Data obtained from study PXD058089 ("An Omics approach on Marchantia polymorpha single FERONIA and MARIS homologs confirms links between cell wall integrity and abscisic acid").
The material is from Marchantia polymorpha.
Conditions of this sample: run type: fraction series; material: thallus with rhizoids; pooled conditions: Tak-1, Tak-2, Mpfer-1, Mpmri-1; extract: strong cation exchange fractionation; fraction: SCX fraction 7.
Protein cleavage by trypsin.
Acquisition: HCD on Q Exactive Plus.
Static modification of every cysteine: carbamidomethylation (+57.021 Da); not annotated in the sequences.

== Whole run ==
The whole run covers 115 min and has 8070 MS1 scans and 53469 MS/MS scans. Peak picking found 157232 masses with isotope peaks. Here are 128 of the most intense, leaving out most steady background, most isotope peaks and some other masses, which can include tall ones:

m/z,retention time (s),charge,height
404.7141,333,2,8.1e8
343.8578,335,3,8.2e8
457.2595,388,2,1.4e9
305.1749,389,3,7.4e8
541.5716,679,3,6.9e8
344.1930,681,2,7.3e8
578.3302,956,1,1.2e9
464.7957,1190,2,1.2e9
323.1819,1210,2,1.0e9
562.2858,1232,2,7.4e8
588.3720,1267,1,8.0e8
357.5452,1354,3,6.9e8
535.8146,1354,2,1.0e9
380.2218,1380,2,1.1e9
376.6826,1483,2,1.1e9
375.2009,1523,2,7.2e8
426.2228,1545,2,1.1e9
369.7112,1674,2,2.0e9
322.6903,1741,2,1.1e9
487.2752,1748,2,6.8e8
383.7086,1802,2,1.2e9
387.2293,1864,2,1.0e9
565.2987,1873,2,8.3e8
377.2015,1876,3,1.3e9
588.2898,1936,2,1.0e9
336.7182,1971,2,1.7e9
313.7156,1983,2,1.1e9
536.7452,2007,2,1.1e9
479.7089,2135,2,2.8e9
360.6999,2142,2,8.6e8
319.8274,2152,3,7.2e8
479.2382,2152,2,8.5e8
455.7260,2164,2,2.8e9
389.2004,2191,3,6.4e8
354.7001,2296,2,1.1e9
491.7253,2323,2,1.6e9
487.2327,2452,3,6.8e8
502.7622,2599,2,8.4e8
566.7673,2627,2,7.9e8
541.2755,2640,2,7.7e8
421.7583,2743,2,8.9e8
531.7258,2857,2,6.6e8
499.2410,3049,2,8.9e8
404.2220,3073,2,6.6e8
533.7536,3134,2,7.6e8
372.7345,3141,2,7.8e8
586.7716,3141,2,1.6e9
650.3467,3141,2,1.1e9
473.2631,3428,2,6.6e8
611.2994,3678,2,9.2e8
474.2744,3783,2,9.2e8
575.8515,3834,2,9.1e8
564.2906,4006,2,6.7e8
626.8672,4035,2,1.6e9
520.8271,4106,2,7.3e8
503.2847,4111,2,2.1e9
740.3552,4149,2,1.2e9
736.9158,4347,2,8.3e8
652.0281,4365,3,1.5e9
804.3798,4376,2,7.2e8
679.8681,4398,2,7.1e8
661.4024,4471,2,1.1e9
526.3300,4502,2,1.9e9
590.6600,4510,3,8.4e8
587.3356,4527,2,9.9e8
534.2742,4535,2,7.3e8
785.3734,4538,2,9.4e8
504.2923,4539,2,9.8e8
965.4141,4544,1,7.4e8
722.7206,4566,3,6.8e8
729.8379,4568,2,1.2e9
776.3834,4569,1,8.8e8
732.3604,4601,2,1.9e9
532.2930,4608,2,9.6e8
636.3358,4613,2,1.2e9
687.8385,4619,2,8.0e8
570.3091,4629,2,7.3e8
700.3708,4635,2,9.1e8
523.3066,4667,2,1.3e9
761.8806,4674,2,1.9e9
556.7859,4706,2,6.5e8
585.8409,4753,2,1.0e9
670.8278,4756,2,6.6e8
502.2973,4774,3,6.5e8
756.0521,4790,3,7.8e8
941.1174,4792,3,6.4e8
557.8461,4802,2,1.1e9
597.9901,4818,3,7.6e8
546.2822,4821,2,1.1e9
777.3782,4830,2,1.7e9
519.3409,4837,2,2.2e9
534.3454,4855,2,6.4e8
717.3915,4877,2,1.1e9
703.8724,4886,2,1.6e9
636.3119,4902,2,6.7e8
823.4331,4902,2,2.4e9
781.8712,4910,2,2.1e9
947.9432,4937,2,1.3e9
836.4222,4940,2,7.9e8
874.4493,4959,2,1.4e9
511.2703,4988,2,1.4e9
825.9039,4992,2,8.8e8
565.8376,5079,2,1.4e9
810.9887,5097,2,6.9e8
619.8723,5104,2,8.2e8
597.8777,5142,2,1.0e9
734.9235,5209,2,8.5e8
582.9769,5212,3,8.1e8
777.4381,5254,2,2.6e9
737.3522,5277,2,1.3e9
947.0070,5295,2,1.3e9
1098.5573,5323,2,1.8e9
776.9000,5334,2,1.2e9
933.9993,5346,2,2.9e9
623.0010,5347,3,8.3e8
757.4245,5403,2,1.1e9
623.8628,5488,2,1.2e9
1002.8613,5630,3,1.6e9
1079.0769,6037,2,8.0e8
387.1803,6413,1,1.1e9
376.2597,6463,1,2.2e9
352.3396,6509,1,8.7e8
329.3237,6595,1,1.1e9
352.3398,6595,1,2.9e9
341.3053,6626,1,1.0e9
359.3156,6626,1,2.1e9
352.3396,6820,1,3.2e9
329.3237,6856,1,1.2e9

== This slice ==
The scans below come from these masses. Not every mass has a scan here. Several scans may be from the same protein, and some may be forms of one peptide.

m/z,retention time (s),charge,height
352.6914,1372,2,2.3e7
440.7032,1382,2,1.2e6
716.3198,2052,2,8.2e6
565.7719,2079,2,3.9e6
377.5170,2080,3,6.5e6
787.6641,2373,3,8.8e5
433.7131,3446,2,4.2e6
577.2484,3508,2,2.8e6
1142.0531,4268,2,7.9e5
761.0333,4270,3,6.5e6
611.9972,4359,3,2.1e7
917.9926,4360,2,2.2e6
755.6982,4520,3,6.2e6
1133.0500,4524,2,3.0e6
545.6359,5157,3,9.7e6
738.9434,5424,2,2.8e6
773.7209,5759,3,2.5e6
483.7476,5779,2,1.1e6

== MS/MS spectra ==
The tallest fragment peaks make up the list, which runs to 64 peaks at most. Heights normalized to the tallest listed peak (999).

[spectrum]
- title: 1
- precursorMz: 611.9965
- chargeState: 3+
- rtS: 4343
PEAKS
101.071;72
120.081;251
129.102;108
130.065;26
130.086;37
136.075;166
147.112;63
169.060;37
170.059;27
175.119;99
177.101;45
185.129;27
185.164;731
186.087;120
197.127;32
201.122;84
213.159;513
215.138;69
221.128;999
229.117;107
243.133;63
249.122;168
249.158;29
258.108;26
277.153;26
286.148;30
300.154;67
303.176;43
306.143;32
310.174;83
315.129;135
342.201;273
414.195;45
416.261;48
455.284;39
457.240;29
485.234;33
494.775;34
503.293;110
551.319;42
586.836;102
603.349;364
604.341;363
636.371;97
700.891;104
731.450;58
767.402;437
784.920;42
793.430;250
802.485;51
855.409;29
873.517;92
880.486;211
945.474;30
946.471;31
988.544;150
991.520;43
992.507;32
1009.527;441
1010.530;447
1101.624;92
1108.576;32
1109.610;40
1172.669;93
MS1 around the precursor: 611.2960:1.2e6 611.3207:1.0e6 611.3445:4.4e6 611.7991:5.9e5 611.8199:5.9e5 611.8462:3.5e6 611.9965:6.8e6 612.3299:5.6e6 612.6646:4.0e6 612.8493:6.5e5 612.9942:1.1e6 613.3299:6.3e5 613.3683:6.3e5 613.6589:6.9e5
Best hit: TFGQEVALDAAKPPVYK (confidence 0.99)
Fragment annotation:
mz,ion
101.071,Q immonium
120.081,F immonium
129.102,y1-H2O
130.086,y1-NH3
136.075,Y immonium
147.112,y1
221.128,a2
249.122,b2
258.108,int DAA
300.154,int EVA
306.143,b3
310.174,y2
315.129,int GQE
414.195,int GQEV
457.240,int PPVY
494.775,y9 2+
551.319,y10 2+
586.836,y11 2+
603.349,y5
636.371,y12 2+
700.891,y13 2+
731.450,y6
784.920,y15-NH3 2+
793.430,y15 2+
802.485,y7
873.517,y8
988.544,y9
1101.624,y10
1172.669,y11

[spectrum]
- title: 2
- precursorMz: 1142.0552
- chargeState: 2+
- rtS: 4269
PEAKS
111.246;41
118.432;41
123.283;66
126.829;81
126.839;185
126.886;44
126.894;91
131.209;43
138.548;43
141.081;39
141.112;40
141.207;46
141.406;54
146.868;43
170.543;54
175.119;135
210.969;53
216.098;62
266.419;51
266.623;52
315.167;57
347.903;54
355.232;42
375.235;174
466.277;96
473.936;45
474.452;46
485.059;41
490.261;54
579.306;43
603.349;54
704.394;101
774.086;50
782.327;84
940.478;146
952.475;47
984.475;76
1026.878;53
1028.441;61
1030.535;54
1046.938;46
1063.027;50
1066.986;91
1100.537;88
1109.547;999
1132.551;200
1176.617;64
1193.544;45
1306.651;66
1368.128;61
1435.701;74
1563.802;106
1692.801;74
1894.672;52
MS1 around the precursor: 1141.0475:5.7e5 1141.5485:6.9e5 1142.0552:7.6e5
Best hit: SAGVM[Oxidation]QEKEETEELTLDSIR at M+2 (confidence 0.90)
Fragment annotation:
mz,ion
175.119,y1
216.098,b3
315.167,b4
375.235,y3
490.261,y4
603.349,y5
704.394,y6
1176.617,y10

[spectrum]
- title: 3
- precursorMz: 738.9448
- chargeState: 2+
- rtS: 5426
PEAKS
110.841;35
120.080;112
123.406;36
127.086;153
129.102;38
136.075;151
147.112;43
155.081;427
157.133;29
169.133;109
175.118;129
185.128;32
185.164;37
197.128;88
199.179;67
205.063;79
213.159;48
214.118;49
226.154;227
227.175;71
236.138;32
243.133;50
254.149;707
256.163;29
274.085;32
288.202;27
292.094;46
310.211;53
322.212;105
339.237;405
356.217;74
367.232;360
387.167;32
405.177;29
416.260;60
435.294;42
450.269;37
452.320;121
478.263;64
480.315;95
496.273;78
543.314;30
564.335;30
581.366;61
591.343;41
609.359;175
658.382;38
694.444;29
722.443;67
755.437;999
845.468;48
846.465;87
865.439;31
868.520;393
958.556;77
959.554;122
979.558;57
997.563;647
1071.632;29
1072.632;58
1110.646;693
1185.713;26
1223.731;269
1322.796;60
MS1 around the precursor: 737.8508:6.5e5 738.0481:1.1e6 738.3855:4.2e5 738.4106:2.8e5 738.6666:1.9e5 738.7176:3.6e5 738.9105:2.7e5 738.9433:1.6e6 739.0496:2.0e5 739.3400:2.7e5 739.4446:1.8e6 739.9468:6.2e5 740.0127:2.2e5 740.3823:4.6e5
Best hit: GPVIIELPLEQIR (confidence 0.99)
Fragment annotation:
mz,ion
127.086,a2
155.081,b2
169.133,int PV-CO
175.118,y1
185.164,int VI-CO
197.128,int PV
199.179,int II-CO
213.159,int VI
226.154,a3
227.175,int II
236.138,b3-H2O
243.133,int IE
254.149,b3
288.202,y2
310.211,int PVI
339.237,a4
356.217,int IIE
367.232,b4
416.260,y3
452.320,a5
480.315,b5
581.366,a6
591.343,b6-H2O
609.359,b6
658.382,y5
694.444,a7
722.443,b7
755.437,y6
868.520,y7
979.558,y8-H2O
997.563,y8
1110.646,y9
1223.731,y10
1322.796,y11

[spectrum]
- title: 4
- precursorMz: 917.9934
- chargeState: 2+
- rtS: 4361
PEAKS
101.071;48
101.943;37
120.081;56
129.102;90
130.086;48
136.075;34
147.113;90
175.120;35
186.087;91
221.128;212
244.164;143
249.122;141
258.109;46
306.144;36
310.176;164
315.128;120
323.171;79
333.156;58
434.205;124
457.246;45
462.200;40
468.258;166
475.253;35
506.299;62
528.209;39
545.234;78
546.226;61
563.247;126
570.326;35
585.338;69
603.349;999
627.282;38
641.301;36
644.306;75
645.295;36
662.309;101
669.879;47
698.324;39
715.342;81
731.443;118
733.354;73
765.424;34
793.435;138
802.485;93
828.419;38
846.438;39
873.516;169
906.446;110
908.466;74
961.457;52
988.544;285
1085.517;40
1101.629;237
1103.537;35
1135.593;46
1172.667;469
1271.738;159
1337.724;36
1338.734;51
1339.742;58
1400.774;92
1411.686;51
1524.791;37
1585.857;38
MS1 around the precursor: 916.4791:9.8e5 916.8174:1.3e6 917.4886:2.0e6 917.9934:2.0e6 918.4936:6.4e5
Best hit: TFGQEVALDAAKPPVYK at M+1 (confidence 0.99)
Fragment annotation:
mz,ion
101.071,Q immonium
120.081,F immonium
129.102,y1-H2O
130.086,y1-NH3
136.075,Y immonium
147.113,y1
186.087,int GQ
221.128,a2
249.122,b2
258.109,int QE
306.144,b3
310.176,y2
315.128,int GQE
333.156,int FGQ
434.205,b4
457.246,int PPVY
462.200,int FGQE
506.299,y4
545.234,b5-H2O
546.226,b5-NH3
563.247,b5
603.349,y5
644.306,b6-H2O
645.295,b6-NH3
662.309,b6
715.342,b7-H2O
731.443,y6
733.354,b7
793.435,y15 2+
802.485,y7
828.419,b8-H2O
846.438,b8
873.516,y8
961.457,b9
988.544,y9
1085.517,b11-H2O
1101.629,y10
1103.537,b11
1172.667,y11
1271.738,y12
1400.774,y13
1524.791,b15
1585.857,y15

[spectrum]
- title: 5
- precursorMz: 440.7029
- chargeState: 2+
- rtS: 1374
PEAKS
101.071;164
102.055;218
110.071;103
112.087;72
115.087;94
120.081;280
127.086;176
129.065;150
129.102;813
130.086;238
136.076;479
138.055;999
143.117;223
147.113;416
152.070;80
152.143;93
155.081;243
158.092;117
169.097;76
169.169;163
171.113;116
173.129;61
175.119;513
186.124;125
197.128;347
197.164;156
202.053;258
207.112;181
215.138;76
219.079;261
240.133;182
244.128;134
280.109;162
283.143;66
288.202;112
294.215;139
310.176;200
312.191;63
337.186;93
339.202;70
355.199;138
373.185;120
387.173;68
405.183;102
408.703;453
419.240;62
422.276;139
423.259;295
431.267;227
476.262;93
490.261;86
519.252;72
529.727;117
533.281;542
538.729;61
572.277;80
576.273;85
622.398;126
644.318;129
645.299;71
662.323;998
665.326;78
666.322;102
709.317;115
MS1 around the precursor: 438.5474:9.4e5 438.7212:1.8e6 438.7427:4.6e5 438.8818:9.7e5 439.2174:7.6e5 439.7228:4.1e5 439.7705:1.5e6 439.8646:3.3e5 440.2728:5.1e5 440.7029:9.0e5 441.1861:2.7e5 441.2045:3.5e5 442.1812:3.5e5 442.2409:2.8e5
Best hit: AM[Oxidation]EGGPFR (confidence 0.99)
Fragment annotation:
mz,ion
102.055,E immonium
112.087,R-NH3 immonium
120.081,F immonium
155.081,b2-CH4SO
158.092,y1-NH3
175.119,y1
219.079,b2
373.185,y7-CH4SO 2+
405.183,y7 2+
408.703,precursor-CH4SO 2+
419.240,y3
476.262,y4
533.281,y5
644.318,y6-H2O
645.299,y6-NH3
662.323,y6

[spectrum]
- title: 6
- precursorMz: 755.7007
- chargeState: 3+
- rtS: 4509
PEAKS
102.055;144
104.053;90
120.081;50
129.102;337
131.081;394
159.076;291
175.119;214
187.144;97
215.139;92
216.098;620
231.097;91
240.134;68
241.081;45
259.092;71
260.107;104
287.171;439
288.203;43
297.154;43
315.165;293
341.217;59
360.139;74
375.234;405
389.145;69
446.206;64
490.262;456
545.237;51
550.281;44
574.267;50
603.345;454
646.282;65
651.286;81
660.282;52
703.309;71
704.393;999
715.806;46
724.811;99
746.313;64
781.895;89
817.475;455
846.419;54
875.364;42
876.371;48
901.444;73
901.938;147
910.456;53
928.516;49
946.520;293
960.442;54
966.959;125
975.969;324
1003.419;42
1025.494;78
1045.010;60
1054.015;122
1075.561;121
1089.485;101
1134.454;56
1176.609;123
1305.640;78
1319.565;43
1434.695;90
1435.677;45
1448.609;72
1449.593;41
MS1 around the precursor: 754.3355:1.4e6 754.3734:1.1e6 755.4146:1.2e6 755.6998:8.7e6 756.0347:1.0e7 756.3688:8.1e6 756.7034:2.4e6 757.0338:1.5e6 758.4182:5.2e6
Best hit: SAGVMQEKEETEELTLDSIR (confidence 0.99)
Fragment annotation:
mz,ion
102.055,E immonium
104.053,M immonium
131.081,a2
159.076,b2
175.119,y1
187.144,int LT-CO
215.139,int LT
216.098,b3
231.097,int ET
241.081,int EE-H2O
259.092,int EE
260.107,int MQ
287.171,a4
288.203,y2
297.154,b4-H2O
315.165,b4
360.139,int EET
375.234,y3
389.145,int MQE
446.206,b5
490.262,y4
574.267,b6
603.345,y5
651.286,b12-H2O 2+
703.309,b7
704.393,y6
715.806,b13-H2O 2+
724.811,b13 2+
781.895,y13 2+
817.475,y7
846.419,y14 2+
901.444,y15-H2O 2+
901.938,y15-NH3 2+
910.456,y15 2+
928.516,y8-H2O
946.520,y8
960.442,b9
966.959,y16-H2O 2+
975.969,y16 2+
1025.494,y17 2+
1045.010,y18-H2O 2+
1054.015,y18 2+
1075.561,y9
1089.485,b10
1176.609,y10
1305.640,y11
1319.565,b12
1434.695,y12
1448.609,b13

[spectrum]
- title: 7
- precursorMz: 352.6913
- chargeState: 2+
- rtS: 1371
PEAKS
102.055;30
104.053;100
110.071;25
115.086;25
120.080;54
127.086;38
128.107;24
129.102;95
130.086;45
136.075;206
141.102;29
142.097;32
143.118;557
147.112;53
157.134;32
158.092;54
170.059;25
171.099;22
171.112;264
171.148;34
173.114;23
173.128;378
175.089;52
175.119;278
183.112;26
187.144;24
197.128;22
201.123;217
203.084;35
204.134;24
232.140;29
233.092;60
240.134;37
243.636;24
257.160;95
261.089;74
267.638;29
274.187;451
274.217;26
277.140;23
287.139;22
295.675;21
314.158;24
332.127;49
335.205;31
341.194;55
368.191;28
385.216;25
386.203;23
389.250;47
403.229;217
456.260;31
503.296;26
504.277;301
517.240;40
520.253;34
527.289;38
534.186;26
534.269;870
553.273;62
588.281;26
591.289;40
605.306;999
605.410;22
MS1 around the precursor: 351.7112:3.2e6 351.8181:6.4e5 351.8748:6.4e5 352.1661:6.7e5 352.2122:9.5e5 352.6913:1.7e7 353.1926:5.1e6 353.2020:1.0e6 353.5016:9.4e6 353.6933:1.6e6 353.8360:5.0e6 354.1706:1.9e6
Best hit: no peptide assigned

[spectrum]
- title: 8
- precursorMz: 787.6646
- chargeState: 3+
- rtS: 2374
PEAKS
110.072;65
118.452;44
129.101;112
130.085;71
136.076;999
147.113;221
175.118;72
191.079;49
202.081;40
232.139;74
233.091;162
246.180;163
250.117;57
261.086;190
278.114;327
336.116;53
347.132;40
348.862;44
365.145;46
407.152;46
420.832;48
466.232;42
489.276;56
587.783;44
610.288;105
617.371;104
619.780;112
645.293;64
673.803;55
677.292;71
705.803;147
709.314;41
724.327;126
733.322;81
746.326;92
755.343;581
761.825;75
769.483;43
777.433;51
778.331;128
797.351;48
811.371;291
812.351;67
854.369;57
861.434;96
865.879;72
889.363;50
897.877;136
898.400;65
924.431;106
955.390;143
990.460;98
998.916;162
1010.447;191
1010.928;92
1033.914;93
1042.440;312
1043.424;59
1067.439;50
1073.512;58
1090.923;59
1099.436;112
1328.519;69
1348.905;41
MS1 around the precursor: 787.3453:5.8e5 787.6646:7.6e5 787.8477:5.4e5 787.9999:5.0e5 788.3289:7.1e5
Best hit: YNSSDSNAGHEM[Oxidation]QLSNGSSFGR (confidence 0.99)
Fragment annotation:
mz,ion
110.072,H immonium
136.076,Y immonium
175.118,y1
202.081,int NS
232.139,y2
250.117,a2
261.086,b2-NH3
278.114,b2
347.132,b3-H2O
365.145,b3
466.232,y4
610.288,y6
724.327,y7
733.322,y13 2+
761.825,y14 2+
797.351,y15 2+
811.371,y8
854.369,y16 2+
889.363,y17-NH3 2+
897.877,y17 2+
924.431,y9
955.390,y18 2+
998.916,y19 2+
1033.914,y20-NH3 2+
1042.440,y20 2+
1090.923,y21-NH3 2+
1099.436,y21 2+
Probable second peptide in the scan: YGDTM[Oxidation]EEDKGWVK (2+), giving y1 147.113, y2 246.180, b3 336.116, y4 489.276, y5 617.371, y7 861.434

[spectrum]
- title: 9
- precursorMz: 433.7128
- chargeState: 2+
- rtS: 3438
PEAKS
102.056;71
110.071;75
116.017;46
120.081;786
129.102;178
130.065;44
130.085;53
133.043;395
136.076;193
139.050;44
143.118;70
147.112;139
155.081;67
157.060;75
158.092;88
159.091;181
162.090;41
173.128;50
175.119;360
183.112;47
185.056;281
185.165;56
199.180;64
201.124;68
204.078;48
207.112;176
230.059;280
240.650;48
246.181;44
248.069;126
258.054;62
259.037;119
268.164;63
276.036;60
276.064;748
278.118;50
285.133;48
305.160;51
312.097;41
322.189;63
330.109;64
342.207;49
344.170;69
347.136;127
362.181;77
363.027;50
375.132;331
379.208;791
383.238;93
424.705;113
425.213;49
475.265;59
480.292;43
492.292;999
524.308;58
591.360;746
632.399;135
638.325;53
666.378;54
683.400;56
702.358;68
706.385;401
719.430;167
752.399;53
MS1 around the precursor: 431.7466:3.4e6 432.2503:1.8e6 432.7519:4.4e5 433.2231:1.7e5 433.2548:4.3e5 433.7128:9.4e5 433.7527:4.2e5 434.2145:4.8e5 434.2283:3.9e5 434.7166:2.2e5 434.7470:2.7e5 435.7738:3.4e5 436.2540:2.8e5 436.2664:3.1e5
Best hit: CDVLGFR (confidence 0.99)
Fragment annotation:
mz,ion
120.081,F immonium
133.043,a1
158.092,y1-NH3
175.119,y1
248.069,a2
258.054,b2-H2O
276.064,b2
305.160,y2-NH3
322.189,y2
347.136,a3
362.181,y3-NH3
375.132,b3
379.208,y3
424.705,precursor-H2O 2+
475.265,y4-NH3
492.292,y4
591.360,y5
706.385,y6

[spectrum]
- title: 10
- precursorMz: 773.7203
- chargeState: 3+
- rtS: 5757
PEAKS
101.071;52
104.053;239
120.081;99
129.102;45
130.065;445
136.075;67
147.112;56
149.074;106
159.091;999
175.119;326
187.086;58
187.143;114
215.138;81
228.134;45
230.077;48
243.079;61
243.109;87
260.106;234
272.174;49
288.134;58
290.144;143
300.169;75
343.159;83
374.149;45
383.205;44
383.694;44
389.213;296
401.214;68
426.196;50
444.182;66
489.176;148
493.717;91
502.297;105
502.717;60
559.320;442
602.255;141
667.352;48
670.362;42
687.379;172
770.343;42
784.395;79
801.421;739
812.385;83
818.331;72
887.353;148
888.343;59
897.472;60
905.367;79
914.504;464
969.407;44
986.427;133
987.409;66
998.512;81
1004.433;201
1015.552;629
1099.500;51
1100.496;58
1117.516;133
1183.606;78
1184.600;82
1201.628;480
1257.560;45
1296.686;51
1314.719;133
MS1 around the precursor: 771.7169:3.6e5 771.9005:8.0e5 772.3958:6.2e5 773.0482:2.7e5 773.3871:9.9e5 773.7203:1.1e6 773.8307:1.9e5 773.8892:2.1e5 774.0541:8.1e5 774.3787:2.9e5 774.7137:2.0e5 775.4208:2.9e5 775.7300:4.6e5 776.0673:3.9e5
Best hit: MQNDITDSVLWTINQGIVDR at M+1 (confidence 0.99)
Fragment annotation:
mz,ion
101.071,Q immonium
104.053,M immonium
159.091,W immonium
175.119,y1
187.143,int IT-CO
215.138,int IT
228.134,int IN
230.077,int ND
243.079,b2-NH3
243.109,int QN
260.106,b2
272.174,int LW-CO
288.134,int WT
290.144,y2
300.169,int LW
343.159,int NDI
374.149,b3
389.213,y3
401.214,y7 2+
489.176,b4
502.297,y4
559.320,y5
602.255,b5
687.379,y6
784.395,y7-NH3
801.421,y7
818.331,b7
887.353,b8-H2O
888.343,b8-NH3
897.472,y8-NH3
905.367,b8
914.504,y8
986.427,b9-H2O
987.409,b9-NH3
1004.433,b9
1015.552,y9
1099.500,b10-H2O
1100.496,b10-NH3
1117.516,b10
1184.600,y10-NH3
1201.628,y10
1314.719,y11

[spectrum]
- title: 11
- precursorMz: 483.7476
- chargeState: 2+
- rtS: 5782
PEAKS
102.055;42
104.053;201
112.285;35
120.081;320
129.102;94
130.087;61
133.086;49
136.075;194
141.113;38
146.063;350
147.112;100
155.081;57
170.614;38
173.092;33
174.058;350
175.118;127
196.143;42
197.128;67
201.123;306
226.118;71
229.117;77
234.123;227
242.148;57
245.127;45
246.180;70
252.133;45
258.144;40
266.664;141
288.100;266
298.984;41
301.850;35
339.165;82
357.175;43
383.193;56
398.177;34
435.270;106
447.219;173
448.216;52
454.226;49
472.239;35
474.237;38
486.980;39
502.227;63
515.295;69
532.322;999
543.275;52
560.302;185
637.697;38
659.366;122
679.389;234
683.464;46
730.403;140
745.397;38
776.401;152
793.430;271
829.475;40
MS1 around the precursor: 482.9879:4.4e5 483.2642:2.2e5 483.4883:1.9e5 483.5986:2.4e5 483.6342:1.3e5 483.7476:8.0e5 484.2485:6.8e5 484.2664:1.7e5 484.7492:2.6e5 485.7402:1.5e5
Best hit: [Acetyl]-MNFPFLR (confidence 0.99)
Fragment annotation:
mz,ion
104.053,M immonium
120.081,F immonium
146.063,a1
174.058,b1
175.118,y1
245.127,int FP
266.664,y4 2+
288.100,b2
435.270,y3
515.295,y4-NH3
532.322,y4
679.389,y5
776.401,y6-NH3
793.430,y6
Probable second peptide in the scan: DLATAFVAVLGNEK (3+), giving y1 147.112, b2 229.117, y4 447.219, b5 472.239, y5 560.302, y6 659.366, y7 730.403, y8 829.475

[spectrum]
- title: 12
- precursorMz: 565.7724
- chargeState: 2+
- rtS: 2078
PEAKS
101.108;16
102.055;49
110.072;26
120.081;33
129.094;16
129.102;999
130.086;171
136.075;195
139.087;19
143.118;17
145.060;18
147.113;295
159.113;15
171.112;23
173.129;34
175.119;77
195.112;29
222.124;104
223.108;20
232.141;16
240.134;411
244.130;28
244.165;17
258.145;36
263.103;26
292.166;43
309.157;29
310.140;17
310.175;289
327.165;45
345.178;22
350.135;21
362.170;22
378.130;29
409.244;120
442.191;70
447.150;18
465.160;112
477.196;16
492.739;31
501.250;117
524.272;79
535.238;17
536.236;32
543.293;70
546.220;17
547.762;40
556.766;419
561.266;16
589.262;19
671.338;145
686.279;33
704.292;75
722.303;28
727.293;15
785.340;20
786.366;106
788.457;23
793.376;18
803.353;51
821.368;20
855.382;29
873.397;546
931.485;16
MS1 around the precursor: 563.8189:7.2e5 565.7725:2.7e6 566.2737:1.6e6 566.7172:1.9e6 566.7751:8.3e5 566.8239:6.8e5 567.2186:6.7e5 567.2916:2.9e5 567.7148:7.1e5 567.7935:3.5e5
Best hit: EKSDFDVYK (confidence 0.99)
Fragment annotation:
mz,ion
101.108,K immonium
102.055,a1
120.081,F immonium
129.102,y1-H2O
130.086,y1-NH3
136.075,Y immonium
147.113,y1
240.134,b2-H2O
258.145,b2
263.103,int DF
292.166,y2-H2O
310.175,y2
327.165,b3-H2O
345.178,b3
350.135,int SDF
362.170,int FDV
378.130,int DFD
409.244,y3
442.191,b4-H2O
465.160,int SDFD
477.196,int DFDV
492.739,y8-NH3 2+
501.250,y8 2+
524.272,y4
556.766,precursor-H2O 2+
589.262,b5-H2O
671.338,y5
704.292,b6-H2O
722.303,b6
786.366,y6
793.376,a7
803.353,b7-H2O
821.368,b7
855.382,y7-H2O
873.397,y7

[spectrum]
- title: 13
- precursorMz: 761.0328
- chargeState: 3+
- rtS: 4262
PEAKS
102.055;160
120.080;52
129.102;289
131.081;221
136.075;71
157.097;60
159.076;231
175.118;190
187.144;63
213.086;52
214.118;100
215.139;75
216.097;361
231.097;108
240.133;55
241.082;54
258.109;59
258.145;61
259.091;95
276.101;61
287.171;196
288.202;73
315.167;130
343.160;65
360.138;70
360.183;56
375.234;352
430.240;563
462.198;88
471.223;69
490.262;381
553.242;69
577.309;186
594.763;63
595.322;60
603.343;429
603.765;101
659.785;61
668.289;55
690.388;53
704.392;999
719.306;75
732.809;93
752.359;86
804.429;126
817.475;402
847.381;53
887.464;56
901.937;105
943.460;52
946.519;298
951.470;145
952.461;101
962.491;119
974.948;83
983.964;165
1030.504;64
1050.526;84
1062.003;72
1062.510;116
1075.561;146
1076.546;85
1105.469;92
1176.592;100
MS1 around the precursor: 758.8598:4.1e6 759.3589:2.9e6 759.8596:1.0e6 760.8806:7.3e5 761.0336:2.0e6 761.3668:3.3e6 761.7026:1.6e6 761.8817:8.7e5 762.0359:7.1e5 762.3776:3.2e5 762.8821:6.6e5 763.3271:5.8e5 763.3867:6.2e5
Against scan 6, this peptide measures about 16.00 Da heavier. Recurring here: scan 6's y3, y4, y5, y6, y7, y8, y9 and y10. Moved by the same mass, divided by the ion's charge: scan 6's b5 to 462.198, b7 to 719.306, b10 to 1105.469, b13 2+ to 732.809, y16 2+ to 983.964.
Best hit: SAGVM[Oxidation]QEKEETEELTLDSIR (confidence 0.99)
Fragment annotation:
mz,ion
102.055,E immonium
129.102,int GV-CO
131.081,a2
157.097,int GV
159.076,b2
175.118,y1
187.144,int LT-CO
213.086,int ET-H2O
215.139,int LT
216.097,b3
231.097,int ET
240.133,int EK-H2O
241.082,int EE-H2O
258.109,int QE
258.145,int EK
259.091,int EE
276.101,int M[Oxidation]Q
287.171,a4
288.202,y2
315.167,b4
360.138,int EET
375.234,y3
462.198,b5
490.262,y4
553.242,b10 2+
594.763,b11-H2O 2+
603.343,y5
603.765,b11 2+
668.289,b12 2+
704.392,y6
719.306,b7
732.809,b13 2+
817.475,y7
901.937,y15-NH3 2+
946.519,y8
974.948,y16-H2O 2+
983.964,y16 2+
1062.003,y18 2+
1062.510,y18 2+ M+1
1075.561,y9
1105.469,b10
1176.592,y10
Probable second peptide in the scan: VNEQVM[Oxidation]NLFPSAR (2+), giving b2 214.118, b3 343.160, y4 430.240, y5 577.309, y6 690.388, y7 804.429, y8 951.470

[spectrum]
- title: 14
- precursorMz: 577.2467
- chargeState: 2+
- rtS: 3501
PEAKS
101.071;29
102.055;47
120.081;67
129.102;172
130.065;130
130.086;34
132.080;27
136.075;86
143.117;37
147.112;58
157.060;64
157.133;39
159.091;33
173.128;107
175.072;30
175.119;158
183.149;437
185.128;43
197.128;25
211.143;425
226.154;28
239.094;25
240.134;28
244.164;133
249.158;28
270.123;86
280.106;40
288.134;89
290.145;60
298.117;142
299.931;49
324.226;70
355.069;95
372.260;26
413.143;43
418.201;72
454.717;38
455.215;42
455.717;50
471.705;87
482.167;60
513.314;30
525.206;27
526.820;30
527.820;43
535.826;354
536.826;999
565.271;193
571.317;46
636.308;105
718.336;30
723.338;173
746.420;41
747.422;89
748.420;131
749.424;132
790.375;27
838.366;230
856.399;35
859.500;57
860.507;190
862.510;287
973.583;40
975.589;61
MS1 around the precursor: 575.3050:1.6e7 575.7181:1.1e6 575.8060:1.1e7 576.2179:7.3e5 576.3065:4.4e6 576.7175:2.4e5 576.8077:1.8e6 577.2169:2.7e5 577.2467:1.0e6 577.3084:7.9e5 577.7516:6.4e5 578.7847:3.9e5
Best hit: EWDSAFQDR (confidence 0.99)
Fragment annotation:
mz,ion
101.071,Q immonium
102.055,a1
120.081,F immonium
159.091,W immonium
175.119,y1
288.134,a2
290.145,y2
298.117,b2-H2O
413.143,b3-H2O
418.201,y3
565.271,y4
636.308,y5
723.338,y6
838.366,y7

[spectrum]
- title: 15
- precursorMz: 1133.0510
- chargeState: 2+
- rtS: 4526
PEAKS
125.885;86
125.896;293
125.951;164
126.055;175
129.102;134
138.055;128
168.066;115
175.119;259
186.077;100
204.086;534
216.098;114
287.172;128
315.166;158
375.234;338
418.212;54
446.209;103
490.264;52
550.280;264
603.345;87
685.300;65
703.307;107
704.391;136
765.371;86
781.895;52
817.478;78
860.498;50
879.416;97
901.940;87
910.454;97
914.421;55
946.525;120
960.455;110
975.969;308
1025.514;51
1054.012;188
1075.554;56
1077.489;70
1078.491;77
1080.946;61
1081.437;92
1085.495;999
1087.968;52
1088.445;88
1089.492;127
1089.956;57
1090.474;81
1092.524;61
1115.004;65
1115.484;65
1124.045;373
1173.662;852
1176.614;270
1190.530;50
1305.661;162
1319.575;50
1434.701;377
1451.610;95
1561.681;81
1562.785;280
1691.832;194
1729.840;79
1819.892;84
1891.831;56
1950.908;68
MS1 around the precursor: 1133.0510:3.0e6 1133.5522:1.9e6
Same neutral mass as scan 6, at another charge and at about the same time. Recurring here: scan 6's y10, y11, y12, y13 2+, y15 2+, y16 2+, y17 2+ and y18 2+.
Best hit: SAGVMQEKEETEELTLDSIR (confidence 0.99)
Fragment annotation:
mz,ion
175.119,y1
216.098,b3
287.172,a4
315.166,b4
375.234,y3
418.212,a5
446.209,b5
490.264,y4
603.345,y5
685.300,b7-H2O
703.307,b7
704.391,y6
781.895,y13 2+
817.478,y7
879.416,b16-H2O 2+
901.940,y15-NH3 2+
910.454,y15 2+
946.525,y8
960.455,b9
975.969,y16 2+
1025.514,y17 2+
1054.012,y18 2+
1075.554,y9
1089.492,b10
1124.045,precursor-H2O 2+
1176.614,y10
1190.530,b11
1305.661,y11
1319.575,b12
1434.701,y12
1561.681,b14
1562.785,y13
1691.832,y14
1819.892,y15
1950.908,y16

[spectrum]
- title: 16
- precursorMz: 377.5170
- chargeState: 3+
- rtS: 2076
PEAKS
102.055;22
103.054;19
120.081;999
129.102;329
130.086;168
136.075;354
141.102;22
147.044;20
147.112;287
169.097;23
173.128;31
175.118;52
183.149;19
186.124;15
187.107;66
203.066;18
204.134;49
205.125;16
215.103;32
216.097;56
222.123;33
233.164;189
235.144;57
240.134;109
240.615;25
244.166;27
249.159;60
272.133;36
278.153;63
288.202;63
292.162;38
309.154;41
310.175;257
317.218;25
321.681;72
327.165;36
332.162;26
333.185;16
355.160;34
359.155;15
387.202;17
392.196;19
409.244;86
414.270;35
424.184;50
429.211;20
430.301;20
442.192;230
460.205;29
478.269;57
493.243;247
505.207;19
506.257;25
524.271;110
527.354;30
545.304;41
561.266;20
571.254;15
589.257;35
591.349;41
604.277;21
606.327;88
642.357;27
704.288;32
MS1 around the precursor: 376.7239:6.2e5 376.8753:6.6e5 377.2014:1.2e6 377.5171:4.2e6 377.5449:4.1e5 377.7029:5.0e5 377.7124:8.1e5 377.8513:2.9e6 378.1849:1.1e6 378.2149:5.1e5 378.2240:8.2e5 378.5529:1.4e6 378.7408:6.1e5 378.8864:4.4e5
Same neutral mass as scan 12, at another charge and at about the same time. Shared peaks include scan 12's y1, y2, y3 and y4.
Best hit: EKSDFDVYK (confidence 0.99)
Fragment annotation:
mz,ion
102.055,a1
120.081,F immonium
129.102,y1-H2O
130.086,y1-NH3
136.075,Y immonium
147.112,y1
187.107,int DV-CO
203.066,int SD
205.125,y3 2+
215.103,int DV
240.134,b2-H2O
292.162,y2-H2O
310.175,y2
327.165,b3-H2O
409.244,y3
442.192,b4-H2O
460.205,b4
506.257,y4-H2O
524.271,y4
589.257,b5-H2O
704.288,b6-H2O

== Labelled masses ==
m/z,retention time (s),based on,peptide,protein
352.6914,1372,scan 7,unlabelled,-
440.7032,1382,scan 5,AM[Oxidation]EGGPFR,Glycosyltransferase (A0A176VW66)
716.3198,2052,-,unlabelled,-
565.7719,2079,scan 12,EKSDFDVYK,Peptidase S9 prolyl oligopeptidase catalytic domain-containing protein (A0AAF6BDS2)
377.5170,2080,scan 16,EKSDFDVYK,Peptidase S9 prolyl oligopeptidase catalytic domain-containing protein (A0AAF6BDS2)
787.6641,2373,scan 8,YNSSDSNAGHEM[Oxidation]QLSNGSSFGR,Uncharacterized protein (A0A176VDK5)
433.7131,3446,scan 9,CDVLGFR,Peptidase S9 prolyl oligopeptidase catalytic domain-containing protein (A0AAF6BDS2)
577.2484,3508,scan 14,EWDSAFQDR,Uncharacterized protein (A0A176VDK5)
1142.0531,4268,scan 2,SAGVM[Oxidation]QEKEETEELTLDSIR at M+2,chorismate mutase (A0A176W841)
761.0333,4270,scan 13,SAGVM[Oxidation]QEKEETEELTLDSIR,chorismate mutase (A0A176W841)
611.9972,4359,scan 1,TFGQEVALDAAKPPVYK,chorismate mutase (A0A176W841)
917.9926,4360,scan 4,TFGQEVALDAAKPPVYK at M+1,chorismate mutase (A0A176W841)
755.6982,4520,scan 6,SAGVMQEKEETEELTLDSIR,chorismate mutase (A0A176W841)
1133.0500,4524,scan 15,SAGVMQEKEETEELTLDSIR,chorismate mutase (A0A176W841)
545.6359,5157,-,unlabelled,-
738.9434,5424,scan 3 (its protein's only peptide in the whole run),GPVIIELPLEQIR,sulfiredoxin (A0AAF6B543) (rests on one peptide)
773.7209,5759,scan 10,MQNDITDSVLWTINQGIVDR at M+1,Peptidase S9 prolyl oligopeptidase catalytic domain-containing protein (A0AAF6BDS2)
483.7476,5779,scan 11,[Acetyl]-MNFPFLR,Uncharacterized protein (A0A176VDK5)

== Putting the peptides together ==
- Scans 1, 2, 4, 6, 13 and 15: 2 peptides of chorismate mutase (AXG93_2490s1160, A0A176W841). These scans cover residues 82-101 and 292-308 of its 340 residues.
- Scans 8, 11 and 14: 3 peptides of Uncharacterized protein (AXG93_592s1080, A0A176VDK5). These scans cover residues 1-7, 443-451 and 601-622 of its 878 residues.
- Scans 9, 10, 12 and 16: 3 peptides of Peptidase S9 prolyl oligopeptidase catalytic domain-containing protein (Mp_5g01370, A0AAF6BDS2). These scans cover residues 148-156, 267-273 and 463-482 of its 655 residues.